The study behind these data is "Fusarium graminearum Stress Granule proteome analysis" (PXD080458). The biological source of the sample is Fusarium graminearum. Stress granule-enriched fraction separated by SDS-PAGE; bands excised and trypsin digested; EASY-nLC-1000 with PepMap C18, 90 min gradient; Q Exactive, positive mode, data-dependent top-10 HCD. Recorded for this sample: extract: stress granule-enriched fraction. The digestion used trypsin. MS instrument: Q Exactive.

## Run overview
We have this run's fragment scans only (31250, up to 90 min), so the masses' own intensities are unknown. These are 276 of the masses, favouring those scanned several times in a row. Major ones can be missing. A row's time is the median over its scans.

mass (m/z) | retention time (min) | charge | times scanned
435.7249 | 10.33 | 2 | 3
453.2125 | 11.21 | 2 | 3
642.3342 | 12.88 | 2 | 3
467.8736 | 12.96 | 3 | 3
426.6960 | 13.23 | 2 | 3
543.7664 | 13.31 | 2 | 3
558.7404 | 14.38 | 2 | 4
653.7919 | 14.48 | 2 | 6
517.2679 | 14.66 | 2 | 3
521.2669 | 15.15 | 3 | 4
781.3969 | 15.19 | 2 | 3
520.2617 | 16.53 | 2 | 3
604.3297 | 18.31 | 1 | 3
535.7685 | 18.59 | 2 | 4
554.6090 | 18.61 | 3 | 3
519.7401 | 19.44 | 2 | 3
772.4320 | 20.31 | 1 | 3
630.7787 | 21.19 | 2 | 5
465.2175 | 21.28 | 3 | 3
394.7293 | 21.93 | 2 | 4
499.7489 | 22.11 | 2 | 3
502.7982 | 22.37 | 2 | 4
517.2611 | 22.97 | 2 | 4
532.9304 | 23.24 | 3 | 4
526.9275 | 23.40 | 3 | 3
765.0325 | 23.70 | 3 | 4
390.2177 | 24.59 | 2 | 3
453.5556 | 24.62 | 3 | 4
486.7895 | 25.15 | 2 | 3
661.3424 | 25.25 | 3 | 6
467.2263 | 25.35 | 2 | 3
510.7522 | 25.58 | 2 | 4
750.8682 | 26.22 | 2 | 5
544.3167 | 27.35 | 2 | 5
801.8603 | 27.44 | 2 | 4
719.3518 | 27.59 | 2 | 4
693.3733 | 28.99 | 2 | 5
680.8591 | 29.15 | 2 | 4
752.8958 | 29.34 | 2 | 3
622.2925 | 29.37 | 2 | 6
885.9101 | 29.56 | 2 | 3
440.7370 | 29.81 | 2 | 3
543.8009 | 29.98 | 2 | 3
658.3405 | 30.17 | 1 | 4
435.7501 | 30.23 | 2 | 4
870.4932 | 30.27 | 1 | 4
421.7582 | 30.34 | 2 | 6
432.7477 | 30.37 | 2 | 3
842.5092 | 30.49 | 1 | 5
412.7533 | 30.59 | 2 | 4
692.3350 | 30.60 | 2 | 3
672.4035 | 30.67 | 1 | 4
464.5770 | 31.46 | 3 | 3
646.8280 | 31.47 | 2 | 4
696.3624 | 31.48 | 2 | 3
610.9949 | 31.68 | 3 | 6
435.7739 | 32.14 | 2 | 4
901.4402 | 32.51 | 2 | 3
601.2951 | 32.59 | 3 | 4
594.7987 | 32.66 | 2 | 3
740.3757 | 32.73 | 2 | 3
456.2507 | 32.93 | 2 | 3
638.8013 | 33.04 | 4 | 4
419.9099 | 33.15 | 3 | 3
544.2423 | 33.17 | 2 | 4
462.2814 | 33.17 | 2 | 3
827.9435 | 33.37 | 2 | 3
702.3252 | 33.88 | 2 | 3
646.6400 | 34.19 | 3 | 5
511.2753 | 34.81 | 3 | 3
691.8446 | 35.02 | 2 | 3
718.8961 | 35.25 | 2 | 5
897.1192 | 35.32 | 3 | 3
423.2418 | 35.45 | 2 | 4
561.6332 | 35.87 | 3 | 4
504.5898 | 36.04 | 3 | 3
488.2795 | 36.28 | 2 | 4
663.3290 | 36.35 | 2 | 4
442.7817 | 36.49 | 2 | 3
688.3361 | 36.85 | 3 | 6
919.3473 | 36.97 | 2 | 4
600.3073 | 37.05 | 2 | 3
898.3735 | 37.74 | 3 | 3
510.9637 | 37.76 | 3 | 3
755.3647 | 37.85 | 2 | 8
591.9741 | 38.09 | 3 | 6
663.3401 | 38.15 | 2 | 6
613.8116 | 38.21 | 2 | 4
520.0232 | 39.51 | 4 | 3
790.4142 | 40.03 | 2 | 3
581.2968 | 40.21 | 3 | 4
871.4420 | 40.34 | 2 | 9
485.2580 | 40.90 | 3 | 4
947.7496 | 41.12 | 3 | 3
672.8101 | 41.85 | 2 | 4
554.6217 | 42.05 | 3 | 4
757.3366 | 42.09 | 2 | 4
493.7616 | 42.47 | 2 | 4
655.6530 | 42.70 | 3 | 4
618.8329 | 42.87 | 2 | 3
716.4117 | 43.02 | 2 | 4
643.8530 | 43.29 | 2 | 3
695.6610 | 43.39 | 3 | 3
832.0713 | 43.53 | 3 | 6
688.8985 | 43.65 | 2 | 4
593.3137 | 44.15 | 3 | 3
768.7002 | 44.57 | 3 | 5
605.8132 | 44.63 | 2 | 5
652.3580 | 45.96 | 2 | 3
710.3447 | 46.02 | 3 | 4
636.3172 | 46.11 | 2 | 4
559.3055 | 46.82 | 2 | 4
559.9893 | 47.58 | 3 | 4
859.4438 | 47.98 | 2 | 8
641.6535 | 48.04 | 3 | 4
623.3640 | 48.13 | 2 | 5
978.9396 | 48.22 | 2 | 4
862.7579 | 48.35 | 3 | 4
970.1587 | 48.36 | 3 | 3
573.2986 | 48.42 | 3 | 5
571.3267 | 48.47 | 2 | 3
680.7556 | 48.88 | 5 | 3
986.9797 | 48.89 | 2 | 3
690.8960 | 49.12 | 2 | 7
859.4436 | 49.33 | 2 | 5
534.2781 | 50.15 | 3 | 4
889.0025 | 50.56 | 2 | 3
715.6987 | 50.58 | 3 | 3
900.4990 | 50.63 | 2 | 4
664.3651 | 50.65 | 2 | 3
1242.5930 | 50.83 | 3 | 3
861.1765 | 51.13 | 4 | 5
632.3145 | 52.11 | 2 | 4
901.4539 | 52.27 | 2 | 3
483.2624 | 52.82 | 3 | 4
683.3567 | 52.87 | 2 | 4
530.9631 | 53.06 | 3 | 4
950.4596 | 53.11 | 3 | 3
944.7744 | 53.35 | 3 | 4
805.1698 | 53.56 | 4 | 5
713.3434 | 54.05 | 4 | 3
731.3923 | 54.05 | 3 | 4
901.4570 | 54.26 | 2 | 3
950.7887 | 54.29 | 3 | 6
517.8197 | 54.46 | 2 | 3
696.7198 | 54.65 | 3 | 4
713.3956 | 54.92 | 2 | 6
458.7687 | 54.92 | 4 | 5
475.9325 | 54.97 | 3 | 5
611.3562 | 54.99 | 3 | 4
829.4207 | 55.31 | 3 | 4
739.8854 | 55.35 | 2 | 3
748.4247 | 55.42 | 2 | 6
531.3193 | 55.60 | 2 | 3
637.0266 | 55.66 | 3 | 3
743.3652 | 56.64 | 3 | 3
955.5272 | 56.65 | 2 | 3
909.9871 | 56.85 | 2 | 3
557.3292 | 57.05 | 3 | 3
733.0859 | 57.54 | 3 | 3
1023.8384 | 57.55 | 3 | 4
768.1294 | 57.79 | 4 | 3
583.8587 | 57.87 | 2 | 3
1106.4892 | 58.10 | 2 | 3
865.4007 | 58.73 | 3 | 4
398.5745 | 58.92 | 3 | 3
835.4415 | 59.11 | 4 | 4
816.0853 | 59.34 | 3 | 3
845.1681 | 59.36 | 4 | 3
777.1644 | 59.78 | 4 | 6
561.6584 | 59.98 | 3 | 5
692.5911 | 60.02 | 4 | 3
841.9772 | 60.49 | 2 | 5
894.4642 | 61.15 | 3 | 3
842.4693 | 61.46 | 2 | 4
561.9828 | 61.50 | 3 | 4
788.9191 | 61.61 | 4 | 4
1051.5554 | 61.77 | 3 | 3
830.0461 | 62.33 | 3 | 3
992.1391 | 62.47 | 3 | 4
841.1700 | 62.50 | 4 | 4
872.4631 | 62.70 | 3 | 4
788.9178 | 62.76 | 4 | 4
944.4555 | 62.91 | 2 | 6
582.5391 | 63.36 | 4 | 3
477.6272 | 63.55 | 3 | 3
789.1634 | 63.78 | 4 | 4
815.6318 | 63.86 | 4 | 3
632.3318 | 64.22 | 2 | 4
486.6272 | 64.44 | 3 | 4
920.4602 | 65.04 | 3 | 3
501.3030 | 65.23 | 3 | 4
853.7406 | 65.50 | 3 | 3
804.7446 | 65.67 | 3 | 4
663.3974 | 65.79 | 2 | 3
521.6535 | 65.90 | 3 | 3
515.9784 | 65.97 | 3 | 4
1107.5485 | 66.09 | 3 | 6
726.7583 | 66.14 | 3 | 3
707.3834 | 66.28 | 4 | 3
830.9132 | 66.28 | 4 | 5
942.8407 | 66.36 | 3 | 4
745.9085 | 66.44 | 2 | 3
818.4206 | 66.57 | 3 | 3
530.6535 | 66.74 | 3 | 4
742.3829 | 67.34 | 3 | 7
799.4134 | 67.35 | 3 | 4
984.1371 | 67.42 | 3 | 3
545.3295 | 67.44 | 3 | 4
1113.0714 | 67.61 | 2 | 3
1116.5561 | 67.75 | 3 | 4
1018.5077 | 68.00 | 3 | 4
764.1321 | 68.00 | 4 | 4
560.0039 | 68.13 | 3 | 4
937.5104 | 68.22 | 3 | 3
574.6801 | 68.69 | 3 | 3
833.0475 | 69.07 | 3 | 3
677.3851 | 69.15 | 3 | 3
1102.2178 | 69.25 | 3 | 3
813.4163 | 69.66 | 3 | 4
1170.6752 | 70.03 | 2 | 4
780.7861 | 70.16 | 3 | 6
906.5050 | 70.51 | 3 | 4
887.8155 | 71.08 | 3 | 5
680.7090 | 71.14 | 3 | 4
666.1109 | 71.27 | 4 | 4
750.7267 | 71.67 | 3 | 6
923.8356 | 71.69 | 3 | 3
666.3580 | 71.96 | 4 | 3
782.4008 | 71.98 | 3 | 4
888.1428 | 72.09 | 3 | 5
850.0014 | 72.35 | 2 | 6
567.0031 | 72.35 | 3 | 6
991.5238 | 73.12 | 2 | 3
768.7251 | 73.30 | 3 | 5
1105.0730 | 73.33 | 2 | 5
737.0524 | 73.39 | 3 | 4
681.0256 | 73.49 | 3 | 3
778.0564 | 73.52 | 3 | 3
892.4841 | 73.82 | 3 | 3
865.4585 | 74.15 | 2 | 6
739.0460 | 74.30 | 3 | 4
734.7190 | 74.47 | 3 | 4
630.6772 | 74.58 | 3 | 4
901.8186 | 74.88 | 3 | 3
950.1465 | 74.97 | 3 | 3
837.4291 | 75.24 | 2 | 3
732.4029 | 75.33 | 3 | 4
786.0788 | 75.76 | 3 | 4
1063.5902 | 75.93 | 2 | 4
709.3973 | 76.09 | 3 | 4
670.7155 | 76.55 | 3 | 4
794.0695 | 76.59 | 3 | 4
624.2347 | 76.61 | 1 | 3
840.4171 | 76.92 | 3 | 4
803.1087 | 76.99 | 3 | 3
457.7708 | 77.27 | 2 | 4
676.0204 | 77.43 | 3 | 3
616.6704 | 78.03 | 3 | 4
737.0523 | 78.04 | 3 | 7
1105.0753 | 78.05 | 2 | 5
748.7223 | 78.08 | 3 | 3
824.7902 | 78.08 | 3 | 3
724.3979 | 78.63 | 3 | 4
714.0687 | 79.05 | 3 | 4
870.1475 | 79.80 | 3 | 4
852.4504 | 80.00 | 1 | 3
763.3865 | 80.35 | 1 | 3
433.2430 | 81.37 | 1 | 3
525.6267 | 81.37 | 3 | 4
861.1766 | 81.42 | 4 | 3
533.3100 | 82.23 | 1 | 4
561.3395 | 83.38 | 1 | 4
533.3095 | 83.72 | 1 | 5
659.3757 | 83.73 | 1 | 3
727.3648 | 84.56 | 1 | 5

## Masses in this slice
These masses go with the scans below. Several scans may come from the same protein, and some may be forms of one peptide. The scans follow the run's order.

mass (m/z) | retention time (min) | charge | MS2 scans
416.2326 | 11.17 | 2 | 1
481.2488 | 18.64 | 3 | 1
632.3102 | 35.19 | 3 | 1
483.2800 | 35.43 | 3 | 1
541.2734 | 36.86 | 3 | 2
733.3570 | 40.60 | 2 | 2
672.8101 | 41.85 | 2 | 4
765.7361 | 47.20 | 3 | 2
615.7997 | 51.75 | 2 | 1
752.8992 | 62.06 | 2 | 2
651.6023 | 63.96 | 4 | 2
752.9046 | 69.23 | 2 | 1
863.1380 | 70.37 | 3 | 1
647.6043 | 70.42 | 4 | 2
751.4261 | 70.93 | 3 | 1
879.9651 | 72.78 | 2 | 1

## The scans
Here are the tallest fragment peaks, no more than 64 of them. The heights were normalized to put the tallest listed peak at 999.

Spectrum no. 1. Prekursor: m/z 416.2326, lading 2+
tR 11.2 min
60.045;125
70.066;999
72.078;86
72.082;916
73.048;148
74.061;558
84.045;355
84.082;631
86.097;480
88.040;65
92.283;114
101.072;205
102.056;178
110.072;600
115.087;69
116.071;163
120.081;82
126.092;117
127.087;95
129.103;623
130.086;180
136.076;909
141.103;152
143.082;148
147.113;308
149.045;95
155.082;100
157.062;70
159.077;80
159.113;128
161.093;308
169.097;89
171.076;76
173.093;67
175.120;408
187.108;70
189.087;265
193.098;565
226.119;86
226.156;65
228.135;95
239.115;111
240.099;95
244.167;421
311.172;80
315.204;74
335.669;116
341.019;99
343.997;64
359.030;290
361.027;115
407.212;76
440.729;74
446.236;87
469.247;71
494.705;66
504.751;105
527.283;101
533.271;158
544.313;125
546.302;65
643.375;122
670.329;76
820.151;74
Interpreted peaks:
60.045  immonium S
70.066  immonium P
72.082  immonium V
74.061  a1
84.045  immonium Q-NH3
84.082  immonium K-NH3
101.072  immonium Q
129.103  y1-H2O
130.086  y1-NH3
147.113  y1
161.093  a2
171.076  b2-H2O
189.087  b2
226.156  y2-H2O
244.167  y2
315.204  y3
527.283  y5-NH3
544.313  y5
643.375  y6
Putative peptide: TSVQTAPK
Reliability: secure
From: magnesium chelatase (FUG_LOCUS89407, A0A2H3HIB4, Gibberella zeae)

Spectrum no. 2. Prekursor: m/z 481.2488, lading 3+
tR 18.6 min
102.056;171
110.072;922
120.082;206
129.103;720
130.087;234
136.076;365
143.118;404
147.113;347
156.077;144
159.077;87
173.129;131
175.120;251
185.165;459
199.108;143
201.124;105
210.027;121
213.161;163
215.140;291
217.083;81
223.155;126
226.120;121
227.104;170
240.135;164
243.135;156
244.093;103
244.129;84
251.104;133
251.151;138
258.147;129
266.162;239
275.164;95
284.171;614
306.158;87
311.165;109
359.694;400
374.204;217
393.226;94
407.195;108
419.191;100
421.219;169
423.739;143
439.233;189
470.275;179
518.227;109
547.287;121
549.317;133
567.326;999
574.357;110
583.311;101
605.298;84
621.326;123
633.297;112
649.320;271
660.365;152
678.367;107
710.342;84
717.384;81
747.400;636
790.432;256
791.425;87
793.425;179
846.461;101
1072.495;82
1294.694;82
Interpreted peaks:
102.056  immonium E
110.072  immonium H
129.103  y1-H2O
130.087  y1-NH3
136.076  immonium Y
147.113  y1
215.140  a2
243.135  b2
266.162  y2-H2O
275.164  y5-H2O++
284.171  y2
407.195  KDY internal
421.219  PSVH internal
470.275  y4
549.317  y5-H2O
567.326  y5
621.326  a5
649.320  b5
678.367  y6-H2O
793.425  y7
Putative peptide: IEKDYPEPSVHK
Reliability: secure
From: Uncharacterized protein (FUG_LOCUS541854, A0A2H3H9H9, Gibberella zeae)

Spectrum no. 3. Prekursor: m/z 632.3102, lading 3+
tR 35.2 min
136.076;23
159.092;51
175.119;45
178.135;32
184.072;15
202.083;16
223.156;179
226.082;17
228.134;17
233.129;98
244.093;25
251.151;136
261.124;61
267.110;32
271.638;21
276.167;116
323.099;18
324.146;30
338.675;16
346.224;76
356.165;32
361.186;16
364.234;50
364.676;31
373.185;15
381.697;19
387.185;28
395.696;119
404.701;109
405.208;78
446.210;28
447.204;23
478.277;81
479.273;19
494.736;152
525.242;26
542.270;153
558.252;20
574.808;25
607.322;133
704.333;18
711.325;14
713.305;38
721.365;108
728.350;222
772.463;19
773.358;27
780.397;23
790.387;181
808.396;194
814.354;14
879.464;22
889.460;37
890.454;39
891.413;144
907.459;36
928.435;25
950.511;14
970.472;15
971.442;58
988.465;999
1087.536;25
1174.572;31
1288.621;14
Interpreted peaks:
136.076  immonium Y
159.092  immonium W
175.119  y1
184.072  NS-H2O internal
202.083  NS internal
223.156  a2
226.082  NE-H2O internal
228.134  LN internal
233.129  PY-CO internal
244.093  NE internal
251.151  b2
261.124  PY internal
267.110  HE internal
271.638  y4++
276.167  y2
324.146  WH internal
346.224  b3-H2O
356.165  y5-NH3++
361.186  b6++
364.234  b3
364.676  y5++
395.696  b7-H2O++
404.701  b7++
405.208  y3
446.210  y6++
447.204  PYW internal
478.277  b4
494.736  y7++
525.242  y4-NH3
542.270  y4
607.322  b5
704.333  b6-NH3
711.325  y5-NH3
713.305  PYWHE internal
721.365  b6
728.350  y5
780.397  a7
790.387  b7-H2O
808.396  b7
814.354  PYWHET internal
879.464  a8
889.460  b8-H2O
891.413  y6
907.459  b8
971.442  y7-NH3
988.465  y7
1087.536  y8
1174.572  y9
1288.621  y10
Putative peptide: HILNENSVPYWHETR
Reliability: secure
From: Uncharacterized protein (FUG_LOCUS541854, A0A2H3H9H9, Gibberella zeae)

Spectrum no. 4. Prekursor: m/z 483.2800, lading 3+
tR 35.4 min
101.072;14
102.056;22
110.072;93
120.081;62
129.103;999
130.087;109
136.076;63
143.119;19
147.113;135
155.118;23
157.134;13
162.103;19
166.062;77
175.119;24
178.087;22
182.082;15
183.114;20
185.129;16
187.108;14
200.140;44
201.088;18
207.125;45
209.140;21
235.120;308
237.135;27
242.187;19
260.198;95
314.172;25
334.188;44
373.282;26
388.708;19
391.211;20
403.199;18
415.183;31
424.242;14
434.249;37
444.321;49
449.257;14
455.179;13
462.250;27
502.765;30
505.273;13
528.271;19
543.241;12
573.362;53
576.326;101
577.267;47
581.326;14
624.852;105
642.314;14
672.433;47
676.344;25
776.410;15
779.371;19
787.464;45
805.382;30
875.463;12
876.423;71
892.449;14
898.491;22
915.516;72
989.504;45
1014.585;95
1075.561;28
Interpreted peaks:
101.072  immonium Q
102.056  immonium E
110.072  immonium H
129.103  y1-H2O
130.087  y1-NH3
147.113  y1
183.114  b2-NH3
200.140  b2
242.187  y2-H2O
260.198  y2
314.172  EAL internal
334.188  PHV internal
373.282  y3
388.708  b7++
415.183  DVEA internal
434.249  b4
444.321  y4
449.257  y8-H2O++
462.250  PHVQ internal
502.765  b9++
573.362  y5
576.326  y10++
624.852  y11++
672.433  y6
676.344  PHVQDV internal
776.410  b7
787.464  y7
898.491  y8-NH3
915.516  y8
1014.585  y9
1075.561  b10
Putative peptide: AKPHVQDVEALLK
Reliability: secure
From: Uncharacterized protein (FUG_LOCUS541854, A0A2H3H9H9, Gibberella zeae)

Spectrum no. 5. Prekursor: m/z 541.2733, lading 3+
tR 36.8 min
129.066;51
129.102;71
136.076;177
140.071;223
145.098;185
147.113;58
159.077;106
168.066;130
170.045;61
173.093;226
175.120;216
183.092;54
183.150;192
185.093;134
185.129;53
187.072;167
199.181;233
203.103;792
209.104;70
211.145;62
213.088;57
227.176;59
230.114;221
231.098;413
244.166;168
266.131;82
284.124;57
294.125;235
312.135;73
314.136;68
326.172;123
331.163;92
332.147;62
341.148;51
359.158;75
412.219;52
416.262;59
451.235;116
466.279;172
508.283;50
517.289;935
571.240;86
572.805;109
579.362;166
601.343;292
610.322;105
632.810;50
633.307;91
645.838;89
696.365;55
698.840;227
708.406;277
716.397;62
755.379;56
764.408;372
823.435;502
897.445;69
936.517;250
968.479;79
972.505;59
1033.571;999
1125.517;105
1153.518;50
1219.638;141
Interpreted peaks:
129.066  AG internal
136.076  immonium Y
145.098  TA-CO internal
159.077  GE-CO internal
173.093  TA internal
175.120  y1
183.150  PL-CO internal
187.072  GE internal
203.103  a2
211.145  PL internal
213.088  b2-H2O
230.114  TAG internal
231.098  b2
284.124  GEP internal
314.136  b3-H2O
326.172  PLD internal
332.147  b3
359.158  ETAG internal
412.219  y6++
466.279  y3
508.283  y8-H2O++
517.289  y8++
571.240  b6-H2O
572.805  y9-H2O++
579.362  y4
610.322  y10++
645.838  y11++
696.365  y12++
708.406  y5
823.435  y6
936.517  y7
1033.571  y8
1219.638  y10
Putative peptide: TETAGEPLDELYKR
Reliability: secure
From: Uncharacterized protein (FUG_LOCUS541854, A0A2H3H9H9, Gibberella zeae)

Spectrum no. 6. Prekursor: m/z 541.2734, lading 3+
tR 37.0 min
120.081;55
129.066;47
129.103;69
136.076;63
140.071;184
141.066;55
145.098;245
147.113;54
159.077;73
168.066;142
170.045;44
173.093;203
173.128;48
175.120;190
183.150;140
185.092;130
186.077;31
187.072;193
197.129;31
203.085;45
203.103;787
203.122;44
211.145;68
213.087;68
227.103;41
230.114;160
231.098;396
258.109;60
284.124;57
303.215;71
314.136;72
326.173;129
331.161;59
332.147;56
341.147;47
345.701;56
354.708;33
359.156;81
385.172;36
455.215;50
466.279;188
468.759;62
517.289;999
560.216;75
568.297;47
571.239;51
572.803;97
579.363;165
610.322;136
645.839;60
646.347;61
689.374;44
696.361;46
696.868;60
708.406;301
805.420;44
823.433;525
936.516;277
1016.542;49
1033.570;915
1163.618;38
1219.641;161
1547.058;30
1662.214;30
Same precursor as scan 5 and at about the same time. Shared peaks include that scan's y6, y7, y8, y8++, y10, y10++, y11++ and y12++.
Interpreted peaks:
129.066  AG internal
136.076  immonium Y
145.098  TA-CO internal
159.077  GE-CO internal
173.093  TA internal
175.120  y1
183.150  PL-CO internal
187.072  GE internal
203.103  a2
211.145  PL internal
213.087  b2-H2O
227.103  EP internal
230.114  TAG internal
231.098  b2
258.109  AGE internal
284.124  GEP internal
303.215  y2
314.136  b3-H2O
326.173  PLD internal
332.147  b3
345.701  y5-H2O++
354.708  y5++
359.156  ETAG internal
385.172  b4-H2O
455.215  EPLD internal
466.279  y3
468.759  y7++
517.289  y8++
568.297  PLDEL internal
571.239  b6-H2O
572.803  y9-H2O++
579.363  y4
610.322  y10++
645.839  y11++
646.347  y11++ 13C
696.361  y12++
696.868  y12++ 13C
708.406  y5
805.420  y6-H2O
823.433  y6
936.516  y7
1016.542  y8-NH3
1033.570  y8
1219.641  y10
Putative peptide: TETAGEPLDELYKR
Reliability: secure
From: Uncharacterized protein (FUG_LOCUS541854, A0A2H3H9H9, Gibberella zeae)

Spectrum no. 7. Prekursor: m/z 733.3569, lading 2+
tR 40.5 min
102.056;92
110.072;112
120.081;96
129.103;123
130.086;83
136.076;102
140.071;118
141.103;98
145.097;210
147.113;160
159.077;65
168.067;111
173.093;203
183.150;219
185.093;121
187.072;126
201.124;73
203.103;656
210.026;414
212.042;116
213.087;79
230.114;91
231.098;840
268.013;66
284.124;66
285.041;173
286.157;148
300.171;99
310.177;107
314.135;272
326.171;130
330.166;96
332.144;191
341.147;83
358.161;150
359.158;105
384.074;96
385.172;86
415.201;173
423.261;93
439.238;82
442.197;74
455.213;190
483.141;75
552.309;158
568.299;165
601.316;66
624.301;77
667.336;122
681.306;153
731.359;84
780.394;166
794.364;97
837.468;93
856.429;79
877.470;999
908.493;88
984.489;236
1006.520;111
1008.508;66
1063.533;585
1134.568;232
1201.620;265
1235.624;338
Relative to scan 5, this peptide measures about 156.10 Da lighter. Recurring here: scan 5's b2 and b3. Shifted by that mass: scan 5's y3 to 310.177 (y2 here), y4 to 423.261 (y3 here), y5 to 552.309 (y4 here), y6 to 667.336 (y5 here), y8 to 877.470 (y7 here).
Interpreted peaks:
102.056  immonium E
129.103  y1-H2O
130.086  y1-NH3
136.076  immonium Y
145.097  TA-CO internal
147.113  y1
159.077  GE-CO internal
173.093  TA internal
187.072  GE internal
203.103  a2
213.087  b2-H2O
230.114  TAG internal
231.098  b2
284.124  GEP internal
310.177  y2
314.135  b3-H2O
326.171  PLD internal
332.144  b3
358.161  LDE internal
359.158  ETAG internal
385.172  b4-H2O
423.261  y3
439.238  y7++
442.197  b5-H2O
455.213  EPLD internal
552.309  y4
568.299  PLDEL internal
667.336  y5
731.359  PLDELY internal
877.470  y7
1006.520  y8
1063.533  y9
1134.568  y10
1235.624  y11
Putative peptide: TETAGEPLDELYK
Reliability: secure
From: Uncharacterized protein (FUG_LOCUS541854, A0A2H3H9H9, Gibberella zeae)

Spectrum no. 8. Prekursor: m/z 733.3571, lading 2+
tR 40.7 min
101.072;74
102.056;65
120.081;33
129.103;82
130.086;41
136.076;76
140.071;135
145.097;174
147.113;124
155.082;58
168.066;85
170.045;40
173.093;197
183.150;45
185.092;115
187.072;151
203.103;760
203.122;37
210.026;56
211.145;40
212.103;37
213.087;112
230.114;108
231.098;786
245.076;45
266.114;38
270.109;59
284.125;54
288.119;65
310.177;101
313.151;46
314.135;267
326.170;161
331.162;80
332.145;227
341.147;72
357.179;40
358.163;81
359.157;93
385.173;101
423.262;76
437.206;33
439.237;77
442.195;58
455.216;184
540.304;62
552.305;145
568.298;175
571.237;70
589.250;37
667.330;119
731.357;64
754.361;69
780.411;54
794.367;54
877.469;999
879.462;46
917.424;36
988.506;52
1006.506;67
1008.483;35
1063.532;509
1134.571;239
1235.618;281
Same precursor as scan 7 and at about the same time. Recurring here: scan 7's y4, y5, y7, y7++, y8, y9, y10 and y11.
Interpreted peaks:
102.056  immonium E
129.103  y1-H2O
130.086  y1-NH3
136.076  immonium Y
145.097  TA-CO internal
147.113  y1
155.082  TA-H2O internal
173.093  TA internal
183.150  PL-CO internal
187.072  GE internal
203.103  a2
211.145  PL internal
212.103  TAG-H2O internal
213.087  b2-H2O
230.114  TAG internal
231.098  b2
245.076  DE internal
266.114  GEP-H2O internal
284.125  GEP internal
310.177  y2
314.135  b3-H2O
326.170  PLD internal
332.145  b3
358.163  LDE internal
359.157  ETAG internal
385.173  b4-H2O
423.262  y3
439.237  y7++
442.195  b5-H2O
455.216  EPLD internal
552.305  y4
568.298  PLDEL internal
571.237  b6-H2O
589.250  b6
667.330  y5
731.357  PLDELY internal
780.411  y6
877.469  y7
988.506  y8-H2O
1006.506  y8
1063.532  y9
1134.571  y10
1235.618  y11
Putative peptide: TETAGEPLDELYK
Reliability: secure
From: Uncharacterized protein (FUG_LOCUS541854, A0A2H3H9H9, Gibberella zeae)

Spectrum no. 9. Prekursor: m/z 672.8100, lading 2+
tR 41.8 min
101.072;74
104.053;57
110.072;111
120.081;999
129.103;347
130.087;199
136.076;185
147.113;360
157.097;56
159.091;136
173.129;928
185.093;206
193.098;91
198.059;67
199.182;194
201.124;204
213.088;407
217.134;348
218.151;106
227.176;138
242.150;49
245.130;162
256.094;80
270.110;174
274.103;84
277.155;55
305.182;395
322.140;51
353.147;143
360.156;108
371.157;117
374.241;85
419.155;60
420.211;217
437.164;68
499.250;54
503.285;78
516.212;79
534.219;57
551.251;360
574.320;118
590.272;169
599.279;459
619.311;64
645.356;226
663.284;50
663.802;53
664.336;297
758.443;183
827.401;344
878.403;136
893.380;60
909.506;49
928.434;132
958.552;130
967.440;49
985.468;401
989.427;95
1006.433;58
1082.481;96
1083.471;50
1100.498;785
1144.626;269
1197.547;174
Interpreted peaks:
104.053  immonium M
120.081  immonium F
129.103  y1-H2O
130.087  y1-NH3
136.076  immonium Y
147.113  y1
185.093  PD-CO internal
201.124  y2-NH3
213.088  PD internal
217.134  a2
218.151  y2
245.130  b2
256.094  DGT-H2O internal
270.110  PDG internal
274.103  DGT internal
277.155  YI internal
305.182  y3
322.140  GTY internal
360.156  b3
371.157  PDGT internal
420.211  y4
534.219  y5-NH3
551.251  y5
590.272  y11-H2O++
599.279  y11++
663.284  b6-H2O
663.802  p-H2O++
664.336  y6
827.401  y7
985.468  y9
1082.481  y10-H2O
1083.471  y10-NH3
1100.498  y10
1197.547  y11
Putative peptide: FPDGTYIMDSAK
Reliability: secure
From: Uncharacterized protein (FUG_LOCUS541854, A0A2H3H9H9, Gibberella zeae)

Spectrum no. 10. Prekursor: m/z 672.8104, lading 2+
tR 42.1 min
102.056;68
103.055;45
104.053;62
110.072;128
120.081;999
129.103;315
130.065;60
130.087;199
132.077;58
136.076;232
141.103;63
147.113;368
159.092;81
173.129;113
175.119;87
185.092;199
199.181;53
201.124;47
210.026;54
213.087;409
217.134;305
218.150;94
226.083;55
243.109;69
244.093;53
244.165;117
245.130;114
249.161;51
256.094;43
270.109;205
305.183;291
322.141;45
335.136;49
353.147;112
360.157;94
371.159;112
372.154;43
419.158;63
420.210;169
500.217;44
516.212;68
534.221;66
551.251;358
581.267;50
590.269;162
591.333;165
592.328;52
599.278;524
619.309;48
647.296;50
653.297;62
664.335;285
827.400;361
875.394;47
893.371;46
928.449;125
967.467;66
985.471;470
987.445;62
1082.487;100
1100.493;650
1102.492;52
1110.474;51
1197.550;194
The same precursor as scan 9 and at about the same time. The peaks in common include scan 9's y4, y5, y6, y7, y9, y10, y11 and y11++.
Interpreted peaks:
104.053  immonium M
120.081  immonium F
129.103  y1-H2O
130.087  y1-NH3
136.076  immonium Y
147.113  y1
185.092  PD-CO internal
201.124  y2-NH3
213.087  PD internal
217.134  a2
218.150  y2
245.130  b2
270.109  PDG internal
305.183  y3
322.141  GTY internal
360.157  b3
371.159  PDGT internal
420.210  y4
500.217  b5-H2O
534.221  y5-NH3
551.251  y5
590.269  y11-H2O++
599.278  y11++
664.335  y6
827.400  y7
928.449  y8
985.471  y9
1082.487  y10-H2O
1100.493  y10
1197.550  y11
Putative peptide: FPDGTYIMDSAK
Reliability: secure
From: Uncharacterized protein (FUG_LOCUS541854, A0A2H3H9H9, Gibberella zeae)

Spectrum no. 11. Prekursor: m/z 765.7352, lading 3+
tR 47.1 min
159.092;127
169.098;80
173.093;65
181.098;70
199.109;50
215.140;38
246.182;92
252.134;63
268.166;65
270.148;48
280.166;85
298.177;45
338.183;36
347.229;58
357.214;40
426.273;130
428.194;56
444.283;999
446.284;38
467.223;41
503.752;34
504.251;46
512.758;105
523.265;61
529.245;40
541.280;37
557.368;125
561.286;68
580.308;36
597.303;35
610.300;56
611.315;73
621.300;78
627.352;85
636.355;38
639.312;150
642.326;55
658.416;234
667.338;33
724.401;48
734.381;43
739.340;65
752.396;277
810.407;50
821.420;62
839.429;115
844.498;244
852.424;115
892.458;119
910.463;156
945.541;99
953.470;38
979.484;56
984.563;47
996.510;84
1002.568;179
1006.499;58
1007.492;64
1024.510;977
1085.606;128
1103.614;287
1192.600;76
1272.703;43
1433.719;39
Interpreted peaks:
159.092  immonium W
169.098  PA internal
173.093  b2
181.098  PT-H2O internal
199.109  PT internal
215.140  TL internal
246.182  y2
252.134  PAT-H2O internal
268.166  b3-H2O
270.148  PAT internal
280.166  PTV-H2O internal
298.177  PTV internal
338.183  SHI internal
347.229  y3
426.273  y4-H2O
444.283  y4
467.223  LESH internal
503.752  b10-H2O++
512.758  b10++
557.368  y5
561.286  b11++
611.315  a6
621.300  b6-H2O
627.352  y12-H2O++
636.355  y12++
639.312  b6
658.416  y6
724.401  a7
734.381  b7-H2O
752.396  b7
821.420  b8-H2O
839.429  b8
844.498  y7
892.458  b9-H2O
910.463  b9
945.541  y8
984.563  y9-H2O
996.510  y19-H2O++
1002.568  y9
1006.499  b10-H2O
1007.492  b10-NH3
1024.510  b10
1085.606  y10-H2O
1103.614  y10
1192.600  b12
1433.719  b15-H2O
Putative peptide: ATLESHISANPATGTWTIPTVK
Reliability: secure
From: Uncharacterized protein (FUG_LOCUS541854, A0A2H3H9H9, Gibberella zeae)

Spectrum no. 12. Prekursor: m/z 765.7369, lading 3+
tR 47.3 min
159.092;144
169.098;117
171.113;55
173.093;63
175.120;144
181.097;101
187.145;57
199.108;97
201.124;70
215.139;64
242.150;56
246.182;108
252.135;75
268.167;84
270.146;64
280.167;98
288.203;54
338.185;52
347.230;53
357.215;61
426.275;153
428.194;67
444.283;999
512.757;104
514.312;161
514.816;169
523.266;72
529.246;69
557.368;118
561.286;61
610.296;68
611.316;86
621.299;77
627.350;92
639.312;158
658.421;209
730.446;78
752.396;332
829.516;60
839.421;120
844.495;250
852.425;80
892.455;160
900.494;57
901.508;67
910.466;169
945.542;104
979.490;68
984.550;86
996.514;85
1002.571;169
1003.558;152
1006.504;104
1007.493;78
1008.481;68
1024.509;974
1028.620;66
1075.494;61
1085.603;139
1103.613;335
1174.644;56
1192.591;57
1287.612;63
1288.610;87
The same precursor as scan 11 and at about the same time. The peaks in common include that scan's y3, y4, y5, y6, y7, y8, y9 and y10.
Interpreted peaks:
159.092  immonium W
169.098  PA internal
171.113  PT-CO internal
173.093  b2
181.097  PT-H2O internal
187.145  TL-CO internal
199.108  PT internal
201.124  IS internal
215.139  TL internal
246.182  y2
252.135  PAT-H2O internal
268.167  b3-H2O
270.146  PAT internal
338.185  SHI internal
347.230  y3
426.275  y4-H2O
444.283  y4
512.757  b10++
557.368  y5
561.286  b11++
611.316  a6
621.299  b6-H2O
627.350  y12-H2O++
639.312  b6
658.421  y6
752.396  b7
839.421  b8
844.495  y7
892.455  b9-H2O
910.466  b9
945.542  y8
984.550  y9-H2O
996.514  y19-H2O++
1002.571  y9
1006.504  b10-H2O
1007.493  b10-NH3
1024.509  b10
1085.603  y10-H2O
1103.613  y10
1174.644  y11
1192.591  b12
Putative peptide: ATLESHISANPATGTWTIPTVK
Reliability: secure
From: Uncharacterized protein (FUG_LOCUS541854, A0A2H3H9H9, Gibberella zeae)

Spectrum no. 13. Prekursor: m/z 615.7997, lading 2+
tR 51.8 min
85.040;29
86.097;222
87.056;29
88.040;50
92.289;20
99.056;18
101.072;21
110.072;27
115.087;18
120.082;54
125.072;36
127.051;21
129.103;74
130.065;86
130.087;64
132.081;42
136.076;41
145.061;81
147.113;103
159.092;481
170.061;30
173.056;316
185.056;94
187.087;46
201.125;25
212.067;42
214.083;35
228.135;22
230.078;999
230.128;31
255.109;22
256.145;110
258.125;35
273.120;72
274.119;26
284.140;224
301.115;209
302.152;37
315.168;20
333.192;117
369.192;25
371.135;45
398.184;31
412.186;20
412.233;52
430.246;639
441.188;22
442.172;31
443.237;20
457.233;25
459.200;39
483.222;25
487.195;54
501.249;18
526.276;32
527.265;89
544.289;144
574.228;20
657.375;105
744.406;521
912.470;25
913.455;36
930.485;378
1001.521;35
Interpreted peaks:
86.097  immonium L/I
87.056  immonium N
88.040  a1
129.103  y1-H2O
130.087  y1-NH3
145.061  a2
147.113  y1
159.092  immonium W
173.056  b2
201.125  SL internal
212.067  b3-H2O
228.135  LN internal
230.078  b3
230.128  AW-CO internal
256.145  PW-CO internal
258.125  AW internal
273.120  a4
274.119  WS internal
284.140  PW internal
301.115  b4
315.168  SLN internal
333.192  y2
398.184  NPW internal
412.233  y3-H2O
430.246  y3
457.233  y7-NH3++
459.200  a5
487.195  b5
501.249  WSLN internal
526.276  y4-H2O
527.265  y4-NH3
544.289  y4
574.228  b6
657.375  y5
744.406  y6
912.470  y7-H2O
913.455  y7-NH3
930.485  y7
1001.521  y8
Putative peptide: DGGAWSLNPWK
Reliability: secure
From: Uncharacterized protein (FUG_LOCUS541854, A0A2H3H9H9, Gibberella zeae)

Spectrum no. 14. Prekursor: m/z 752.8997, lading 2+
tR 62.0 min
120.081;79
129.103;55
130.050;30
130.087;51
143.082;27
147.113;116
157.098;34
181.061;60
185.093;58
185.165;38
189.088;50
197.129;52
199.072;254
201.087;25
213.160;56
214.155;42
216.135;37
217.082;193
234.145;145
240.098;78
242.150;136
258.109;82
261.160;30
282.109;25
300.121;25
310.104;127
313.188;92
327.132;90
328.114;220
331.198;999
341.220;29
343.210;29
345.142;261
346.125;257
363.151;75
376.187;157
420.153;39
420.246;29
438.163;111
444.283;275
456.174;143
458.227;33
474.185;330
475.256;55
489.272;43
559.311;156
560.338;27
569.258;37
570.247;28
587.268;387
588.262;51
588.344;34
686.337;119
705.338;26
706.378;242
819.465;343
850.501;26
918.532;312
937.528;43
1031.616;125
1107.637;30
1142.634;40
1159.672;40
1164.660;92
Interpreted peaks:
120.081  immonium F
129.103  y1-H2O
130.050  b1
130.087  y1-NH3
147.113  y1
157.098  PS-CO internal
185.093  PS internal
185.165  LV-CO internal
189.088  a2
199.072  b2-H2O
213.160  LV internal
214.155  QL-CO internal
216.135  y2-H2O
217.082  b2
234.145  y2
240.098  EQ-H2O internal
242.150  QL internal
258.109  EQ internal
261.160  LF internal
313.188  y3-H2O
327.132  SEQ-H2O internal
328.114  b3-H2O
331.198  y3
341.220  QLV internal
345.142  SEQ internal
346.125  b3
376.187  LFD internal
444.283  y4
456.174  b4-H2O
458.227  SEQL internal
474.185  b4
475.256  VLFD internal
489.272  LFDL internal
559.311  y5
569.258  b5-H2O
570.247  b5-NH3
587.268  b5
686.337  b6
706.378  y6
819.465  y7
918.532  y8
1031.616  y9
1159.672  y10
Putative peptide: [+42.0106]-SSEQLVLFDLPSK
Reliability: secure
From: Uncharacterized protein (FUG_LOCUS541854, A0A2H3H9H9, Gibberella zeae)

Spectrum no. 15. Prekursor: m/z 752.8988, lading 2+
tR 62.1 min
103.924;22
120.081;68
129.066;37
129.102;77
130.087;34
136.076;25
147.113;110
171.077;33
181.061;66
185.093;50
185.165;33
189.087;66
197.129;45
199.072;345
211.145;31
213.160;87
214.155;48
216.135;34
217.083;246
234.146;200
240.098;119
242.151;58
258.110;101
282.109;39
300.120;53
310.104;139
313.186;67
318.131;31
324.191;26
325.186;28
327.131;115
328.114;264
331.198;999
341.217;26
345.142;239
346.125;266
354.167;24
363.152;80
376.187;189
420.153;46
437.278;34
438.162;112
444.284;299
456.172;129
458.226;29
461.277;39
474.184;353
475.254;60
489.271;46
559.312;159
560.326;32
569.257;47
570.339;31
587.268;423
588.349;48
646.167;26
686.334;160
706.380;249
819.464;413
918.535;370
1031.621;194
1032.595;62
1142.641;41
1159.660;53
Same precursor as scan 14 and at about the same time. Shared peaks include scan 14's y2, y3, y4, y5, y6, y7, y8 and y9.
Interpreted peaks:
120.081  immonium F
129.102  y1-H2O
130.087  y1-NH3
147.113  y1
185.093  PS internal
185.165  LV-CO internal
189.087  a2
199.072  b2-H2O
211.145  LP internal
213.160  LV internal
214.155  QL-CO internal
216.135  y2-H2O
217.083  b2
234.146  y2
240.098  EQ-H2O internal
242.151  QL internal
258.110  EQ internal
313.186  y3-H2O
318.131  a3
327.131  SEQ-H2O internal
328.114  b3-H2O
331.198  y3
341.217  QLV internal
345.142  SEQ internal
346.125  b3
376.187  LFD internal
444.284  y4
456.172  b4-H2O
458.226  SEQL internal
474.184  b4
475.254  VLFD internal
489.271  LFDL internal
559.312  y5
569.257  b5-H2O
587.268  b5
686.334  b6
706.380  y6
819.464  y7
918.535  y8
1031.621  y9
1142.641  y10-NH3
Putative peptide: [+42.0106]-SSEQLVLFDLPSK
Reliability: secure
From: Uncharacterized protein (FUG_LOCUS541854, A0A2H3H9H9, Gibberella zeae)

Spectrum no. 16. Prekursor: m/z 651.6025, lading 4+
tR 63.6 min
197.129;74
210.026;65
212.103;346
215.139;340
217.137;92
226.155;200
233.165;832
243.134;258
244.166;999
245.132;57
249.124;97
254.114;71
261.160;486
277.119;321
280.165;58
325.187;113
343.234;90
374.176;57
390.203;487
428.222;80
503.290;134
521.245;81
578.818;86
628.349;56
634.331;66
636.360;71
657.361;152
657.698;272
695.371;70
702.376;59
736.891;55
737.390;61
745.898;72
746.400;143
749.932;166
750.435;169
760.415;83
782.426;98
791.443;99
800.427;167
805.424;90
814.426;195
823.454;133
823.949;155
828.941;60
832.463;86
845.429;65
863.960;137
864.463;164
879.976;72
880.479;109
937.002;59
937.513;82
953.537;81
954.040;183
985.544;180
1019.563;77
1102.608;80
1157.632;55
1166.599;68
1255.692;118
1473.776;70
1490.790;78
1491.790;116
Interpreted peaks:
197.129  VP internal
212.103  PN internal
215.139  EI-CO internal
217.137  IM-CO internal
226.155  y2-H2O
233.165  a2
243.134  EI internal
244.166  y2
245.132  IM internal
249.124  FT internal
261.160  b2
277.119  FE internal
325.187  PNI internal
343.234  y3
374.176  EIM internal
390.203  b3
503.290  b4
521.245  FEIM internal
634.331  b5
657.361  y17+++
657.698  y17+++ 13C
749.932  y13++
750.435  y13++ 13C
800.427  b14++
814.426  y14-H2O++
823.454  y14++
823.949  y14++ 13C
845.429  b7
879.976  y15++
880.479  y15++ 13C
937.002  y16++
953.537  y17-CH4SO++
985.544  y17++
Putative peptide: LFEIMPNIM[+15.9949]GALRPIYFTHVPK
Reliability: secure
From: Uncharacterized protein (FUG_LOCUS541854, A0A2H3H9H9, Gibberella zeae)

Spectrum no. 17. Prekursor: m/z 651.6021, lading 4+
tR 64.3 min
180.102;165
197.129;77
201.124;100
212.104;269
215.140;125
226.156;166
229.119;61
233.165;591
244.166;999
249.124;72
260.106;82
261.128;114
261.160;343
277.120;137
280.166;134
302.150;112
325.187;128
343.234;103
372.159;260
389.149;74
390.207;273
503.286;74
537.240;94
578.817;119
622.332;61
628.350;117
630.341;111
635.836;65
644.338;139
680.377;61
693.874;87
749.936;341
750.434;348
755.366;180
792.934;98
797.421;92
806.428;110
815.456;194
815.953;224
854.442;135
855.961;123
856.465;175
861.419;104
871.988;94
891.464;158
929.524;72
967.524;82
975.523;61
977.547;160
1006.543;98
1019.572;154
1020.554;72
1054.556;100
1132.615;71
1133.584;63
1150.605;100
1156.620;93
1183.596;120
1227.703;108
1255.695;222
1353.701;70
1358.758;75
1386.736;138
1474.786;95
The same precursor as scan 16. A modification may sit on another residue here, which would move the fragments between the two sites. Shared peaks include scan 16's b2, b3, b4, y2, y3 and y13++.
Interpreted peaks:
226.156  y2-H2O
233.165  a2
244.166  y2
261.160  b2
325.187  PNI internal
343.234  y3
390.207  b3
503.286  b4
537.240  FEIM[+15.9949] internal
749.936  y13++
750.434  y13++ 13C
797.421  b7-CH4SO
815.456  y14++
815.953  y14++ 13C
861.419  b7
871.988  y15++
891.464  y7
977.547  y17++
Putative peptide: LFEIM[+15.9949]PNIMGALRPIYFTHVPK
Reliability: probable
From: Uncharacterized protein (FUG_LOCUS541854, A0A2H3H9H9, Gibberella zeae)
Another precursor seems to contribute: VC[+57.0215]DILGIESLVDEINHK [z=3] - b2 260.106, y6 755.366, y7 854.442, y8 967.524, y9 1054.556, y10 1183.596, y12 1353.701

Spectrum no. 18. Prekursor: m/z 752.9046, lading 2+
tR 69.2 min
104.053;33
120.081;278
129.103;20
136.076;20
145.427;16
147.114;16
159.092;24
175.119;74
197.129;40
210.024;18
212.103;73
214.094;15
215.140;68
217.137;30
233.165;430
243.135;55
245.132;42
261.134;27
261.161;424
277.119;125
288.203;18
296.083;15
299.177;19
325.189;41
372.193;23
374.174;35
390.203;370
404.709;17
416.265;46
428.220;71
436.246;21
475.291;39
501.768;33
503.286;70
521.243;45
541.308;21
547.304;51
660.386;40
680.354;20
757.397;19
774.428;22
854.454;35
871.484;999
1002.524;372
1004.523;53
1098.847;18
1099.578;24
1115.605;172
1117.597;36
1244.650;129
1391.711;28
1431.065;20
Relative to scan 17, this peptide measures about 1098.58 Da lighter. The peaks in common include that scan's b2, b3 and b4.
Interpreted peaks:
104.053  immonium M
120.081  immonium F
175.119  y1
212.103  PN internal
215.140  EI-CO internal
217.137  IM-CO internal
233.165  a2
243.135  EI internal
245.132  IM internal
261.161  b2
277.119  FE internal
288.203  y2
325.189  PNI internal
372.193  b3-H2O
374.174  EIM internal
390.203  b3
416.265  y4
436.246  y8++
475.291  a4
501.768  y9++
503.286  b4
521.243  FEIM internal
547.304  y5
660.386  y6
757.397  y7-NH3
774.428  y7
854.454  y8-NH3
871.484  y8
1002.524  y9
1115.605  y10
1244.650  y11
1391.711  y12
Putative peptide: LFEIMPNIMGALR
Reliability: secure
From: Uncharacterized protein (FUG_LOCUS541854, A0A2H3H9H9, Gibberella zeae)

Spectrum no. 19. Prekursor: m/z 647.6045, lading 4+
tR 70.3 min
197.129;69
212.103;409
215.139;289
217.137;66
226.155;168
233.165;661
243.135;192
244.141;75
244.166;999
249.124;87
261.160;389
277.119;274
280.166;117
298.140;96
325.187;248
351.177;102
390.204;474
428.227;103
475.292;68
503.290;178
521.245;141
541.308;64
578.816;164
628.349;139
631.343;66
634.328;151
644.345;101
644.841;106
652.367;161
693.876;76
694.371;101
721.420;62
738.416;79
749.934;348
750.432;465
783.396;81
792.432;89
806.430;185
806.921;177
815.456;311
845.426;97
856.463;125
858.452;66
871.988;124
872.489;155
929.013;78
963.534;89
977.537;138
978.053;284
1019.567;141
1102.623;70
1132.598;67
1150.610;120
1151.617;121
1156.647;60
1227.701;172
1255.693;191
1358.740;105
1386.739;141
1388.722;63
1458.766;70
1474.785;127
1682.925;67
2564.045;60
Against scan 17, the neutral mass is about 15.99 Da lighter. Recurring here: that scan's b2, b3, b4, y2, y13++, y14++, y15++ and y17++. Shifted by that mass: scan 17's b7 to 845.426.
Interpreted peaks:
197.129  VP internal
212.103  PN internal
215.139  EI-CO internal
226.155  y2-H2O
233.165  a2
243.135  EI internal
244.166  y2
249.124  FT internal
261.160  b2
277.119  FE internal
325.187  PNI internal
390.204  b3
475.292  a4
503.290  b4
521.245  FEIM internal
634.328  b5
721.420  y12++
749.934  y13++
750.432  y13++ 13C
792.432  b14++
815.456  y14++
845.426  b7
871.988  y15++
872.489  y15++ 13C
929.013  y16++
977.537  y17++
Putative peptide: LFEIMPNIMGALRPIYFTHVPK
Reliability: secure
From: Uncharacterized protein (FUG_LOCUS541854, A0A2H3H9H9, Gibberella zeae)

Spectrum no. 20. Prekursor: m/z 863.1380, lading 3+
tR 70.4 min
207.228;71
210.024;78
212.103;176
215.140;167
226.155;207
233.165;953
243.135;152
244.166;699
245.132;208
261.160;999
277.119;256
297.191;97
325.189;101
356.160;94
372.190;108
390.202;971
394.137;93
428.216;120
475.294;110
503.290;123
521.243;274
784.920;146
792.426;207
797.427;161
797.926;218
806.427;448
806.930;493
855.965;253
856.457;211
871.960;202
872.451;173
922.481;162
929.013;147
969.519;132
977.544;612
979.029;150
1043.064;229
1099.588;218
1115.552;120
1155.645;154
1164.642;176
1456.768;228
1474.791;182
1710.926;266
The same neutral mass as scan 19, in a different charge state and at about the same time. Recurring here: scan 19's b2, b3, b4, b14++, y2, y16++ and y17++.
Interpreted peaks:
212.103  PN internal
215.140  EI-CO internal
226.155  y2-H2O
233.165  a2
243.135  EI internal
244.166  y2
245.132  IM internal
261.160  b2
277.119  FE internal
325.189  PNI internal
372.190  b3-H2O
390.202  b3
475.294  a4
503.290  b4
521.243  FEIM internal
792.426  b14++
806.930  y14-NH3++
929.013  y16++
977.544  y17++
1043.064  y18++
Putative peptide: LFEIMPNIMGALRPIYFTHVPK
Reliability: probable
From: Uncharacterized protein (FUG_LOCUS541854, A0A2H3H9H9, Gibberella zeae)

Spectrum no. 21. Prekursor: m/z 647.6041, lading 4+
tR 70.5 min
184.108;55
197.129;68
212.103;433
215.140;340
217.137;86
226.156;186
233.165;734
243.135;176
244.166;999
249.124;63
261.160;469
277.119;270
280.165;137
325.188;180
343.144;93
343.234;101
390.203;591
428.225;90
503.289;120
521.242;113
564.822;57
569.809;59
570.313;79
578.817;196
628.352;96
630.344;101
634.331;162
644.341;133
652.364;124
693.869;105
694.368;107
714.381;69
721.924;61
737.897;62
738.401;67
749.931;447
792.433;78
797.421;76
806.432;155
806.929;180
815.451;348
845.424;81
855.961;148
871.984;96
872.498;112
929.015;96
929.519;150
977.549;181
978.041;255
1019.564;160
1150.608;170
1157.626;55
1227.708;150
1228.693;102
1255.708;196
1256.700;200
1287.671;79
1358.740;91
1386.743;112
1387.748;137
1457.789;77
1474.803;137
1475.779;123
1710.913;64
The same precursor as scan 19 and at about the same time. Recurring here: that scan's b5, b7, b14++, y2, y13++, y14++, y16++ and y17++.
Interpreted peaks:
184.108  PN-CO internal
197.129  VP internal
212.103  PN internal
215.140  EI-CO internal
226.156  y2-H2O
233.165  a2
243.135  EI internal
244.166  y2
249.124  FT internal
261.160  b2
277.119  FE internal
325.188  PNI internal
343.144  MPN internal
343.234  y3
390.203  b3
503.289  b4
521.242  FEIM internal
634.331  b5
749.931  y13++
792.433  b14++
815.451  y14++
845.424  b7
929.015  y16++
929.519  y16++ 13C
977.549  y17++
Putative peptide: LFEIMPNIMGALRPIYFTHVPK
Reliability: secure
From: Uncharacterized protein (FUG_LOCUS541854, A0A2H3H9H9, Gibberella zeae)

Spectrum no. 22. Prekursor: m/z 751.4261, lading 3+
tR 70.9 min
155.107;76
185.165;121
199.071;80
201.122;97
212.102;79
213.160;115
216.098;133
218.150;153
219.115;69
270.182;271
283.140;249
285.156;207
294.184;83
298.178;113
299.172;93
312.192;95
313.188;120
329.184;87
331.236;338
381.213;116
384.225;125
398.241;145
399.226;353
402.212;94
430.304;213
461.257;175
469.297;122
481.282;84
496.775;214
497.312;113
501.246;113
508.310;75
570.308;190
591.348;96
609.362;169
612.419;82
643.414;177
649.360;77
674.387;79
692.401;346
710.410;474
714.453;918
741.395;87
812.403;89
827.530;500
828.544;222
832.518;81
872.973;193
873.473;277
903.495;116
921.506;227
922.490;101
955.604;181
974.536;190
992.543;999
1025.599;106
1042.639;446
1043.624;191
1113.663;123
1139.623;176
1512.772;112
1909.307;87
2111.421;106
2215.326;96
Interpreted peaks:
185.165  VL-CO internal
201.122  y2-NH3
212.102  PGG internal
213.160  VL internal
216.098  SQ internal
218.150  y2
219.115  AF internal
283.140  PGGA internal
285.156  ANV internal
294.184  b3-H2O
298.178  PLS internal
299.172  IAN internal
312.192  b3
313.188  QIA internal
329.184  SQI internal
331.236  y3
381.213  b4-H2O
384.225  ANVV internal
398.241  IANV internal
399.226  b4
430.304  y4
501.246  PGGAFA internal
508.310  PLSPL internal
591.348  b6-H2O
609.362  b6
643.414  y6
692.401  b7-H2O
710.410  b7
714.453  y7
827.530  y8
903.495  b10-H2O
921.506  b10
955.604  y9
974.536  b11-H2O
992.543  b11
1025.599  y10-NH3
1042.639  y10
1113.663  y11
1139.623  b12
Putative peptide: TPLSPLTPGGAFASQIANVVLAK
Reliability: probable
Runners-up: PTLSPLTPGGAFASQIANVVLAK - outside chance
Two adjacent residues could be the other way round.
From: magnesium chelatase (FUG_LOCUS89407, A0A2H3HIB4, Gibberella zeae)

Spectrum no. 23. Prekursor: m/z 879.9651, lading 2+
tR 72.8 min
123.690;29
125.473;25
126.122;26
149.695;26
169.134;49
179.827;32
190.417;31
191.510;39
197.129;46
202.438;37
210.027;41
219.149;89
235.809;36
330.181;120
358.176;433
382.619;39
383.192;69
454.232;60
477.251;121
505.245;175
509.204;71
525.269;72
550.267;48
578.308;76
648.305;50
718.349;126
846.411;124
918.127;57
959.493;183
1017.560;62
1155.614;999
Interpreted peaks:
169.134  VP-CO internal
197.129  VP internal
330.181  a3
358.176  b3
477.251  a4
505.245  b4
578.308  y12++
718.349  y8
846.411  y9
959.493  y10
1155.614  y12
Putative peptide: [-17.0265]-QFVFVPVLQAASGGEAR
Reliability: probable
From: magnesium chelatase (FUG_LOCUS89407, A0A2H3HIB4, Gibberella zeae)

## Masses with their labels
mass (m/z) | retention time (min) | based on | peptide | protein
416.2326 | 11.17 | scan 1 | TSVQTAPK | magnesium chelatase (A0A2H3HIB4)
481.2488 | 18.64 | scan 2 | IEKDYPEPSVHK | Uncharacterized protein (A0A2H3H9H9)
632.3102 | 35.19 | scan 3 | HILNENSVPYWHETR | Uncharacterized protein (A0A2H3H9H9)
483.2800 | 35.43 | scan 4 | AKPHVQDVEALLK | Uncharacterized protein (A0A2H3H9H9)
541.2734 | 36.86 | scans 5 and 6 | TETAGEPLDELYKR | Uncharacterized protein (A0A2H3H9H9)
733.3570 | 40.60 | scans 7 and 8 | TETAGEPLDELYK | Uncharacterized protein (A0A2H3H9H9)
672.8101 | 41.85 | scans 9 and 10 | FPDGTYIMDSAK | Uncharacterized protein (A0A2H3H9H9)
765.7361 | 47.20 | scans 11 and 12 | ATLESHISANPATGTWTIPTVK | Uncharacterized protein (A0A2H3H9H9)
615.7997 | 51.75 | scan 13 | DGGAWSLNPWK | Uncharacterized protein (A0A2H3H9H9)
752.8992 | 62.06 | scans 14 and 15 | [+42.0106]-SSEQLVLFDLPSK | Uncharacterized protein (A0A2H3H9H9)
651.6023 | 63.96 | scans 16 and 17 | LFEIMPNIM[+15.9949]GALRPIYFTHVPK | Uncharacterized protein (A0A2H3H9H9)
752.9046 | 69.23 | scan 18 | LFEIMPNIMGALR | Uncharacterized protein (A0A2H3H9H9)
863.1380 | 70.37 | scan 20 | LFEIMPNIMGALRPIYFTHVPK | Uncharacterized protein (A0A2H3H9H9)
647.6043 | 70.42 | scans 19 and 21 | LFEIMPNIMGALRPIYFTHVPK | Uncharacterized protein (A0A2H3H9H9)
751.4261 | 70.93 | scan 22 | TPLSPLTPGGAFASQIANVVLAK | magnesium chelatase (A0A2H3HIB4)
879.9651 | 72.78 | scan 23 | [-17.0265]-QFVFVPVLQAASGGEAR | magnesium chelatase (A0A2H3HIB4)

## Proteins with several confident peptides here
- Scans 1, 22 and 23: 3 peptides of magnesium chelatase (FUG_LOCUS89407, A0A2H3HIB4, Gibberella zeae). These scans cover residues 110-132 and 158-182 of its 366 residues.
- Scans 2, 3, 4, 5, 6, 7, 8, 9, 10, 11, 12, 13, 14, 15, 16, 17, 18, 19, 20 and 21: 11 peptides of Uncharacterized protein (FUG_LOCUS541854, A0A2H3H9H9, Gibberella zeae). These scans cover residues 2-25, 49-82, 87-98, 106-156 and 165-177 of its 239 residues.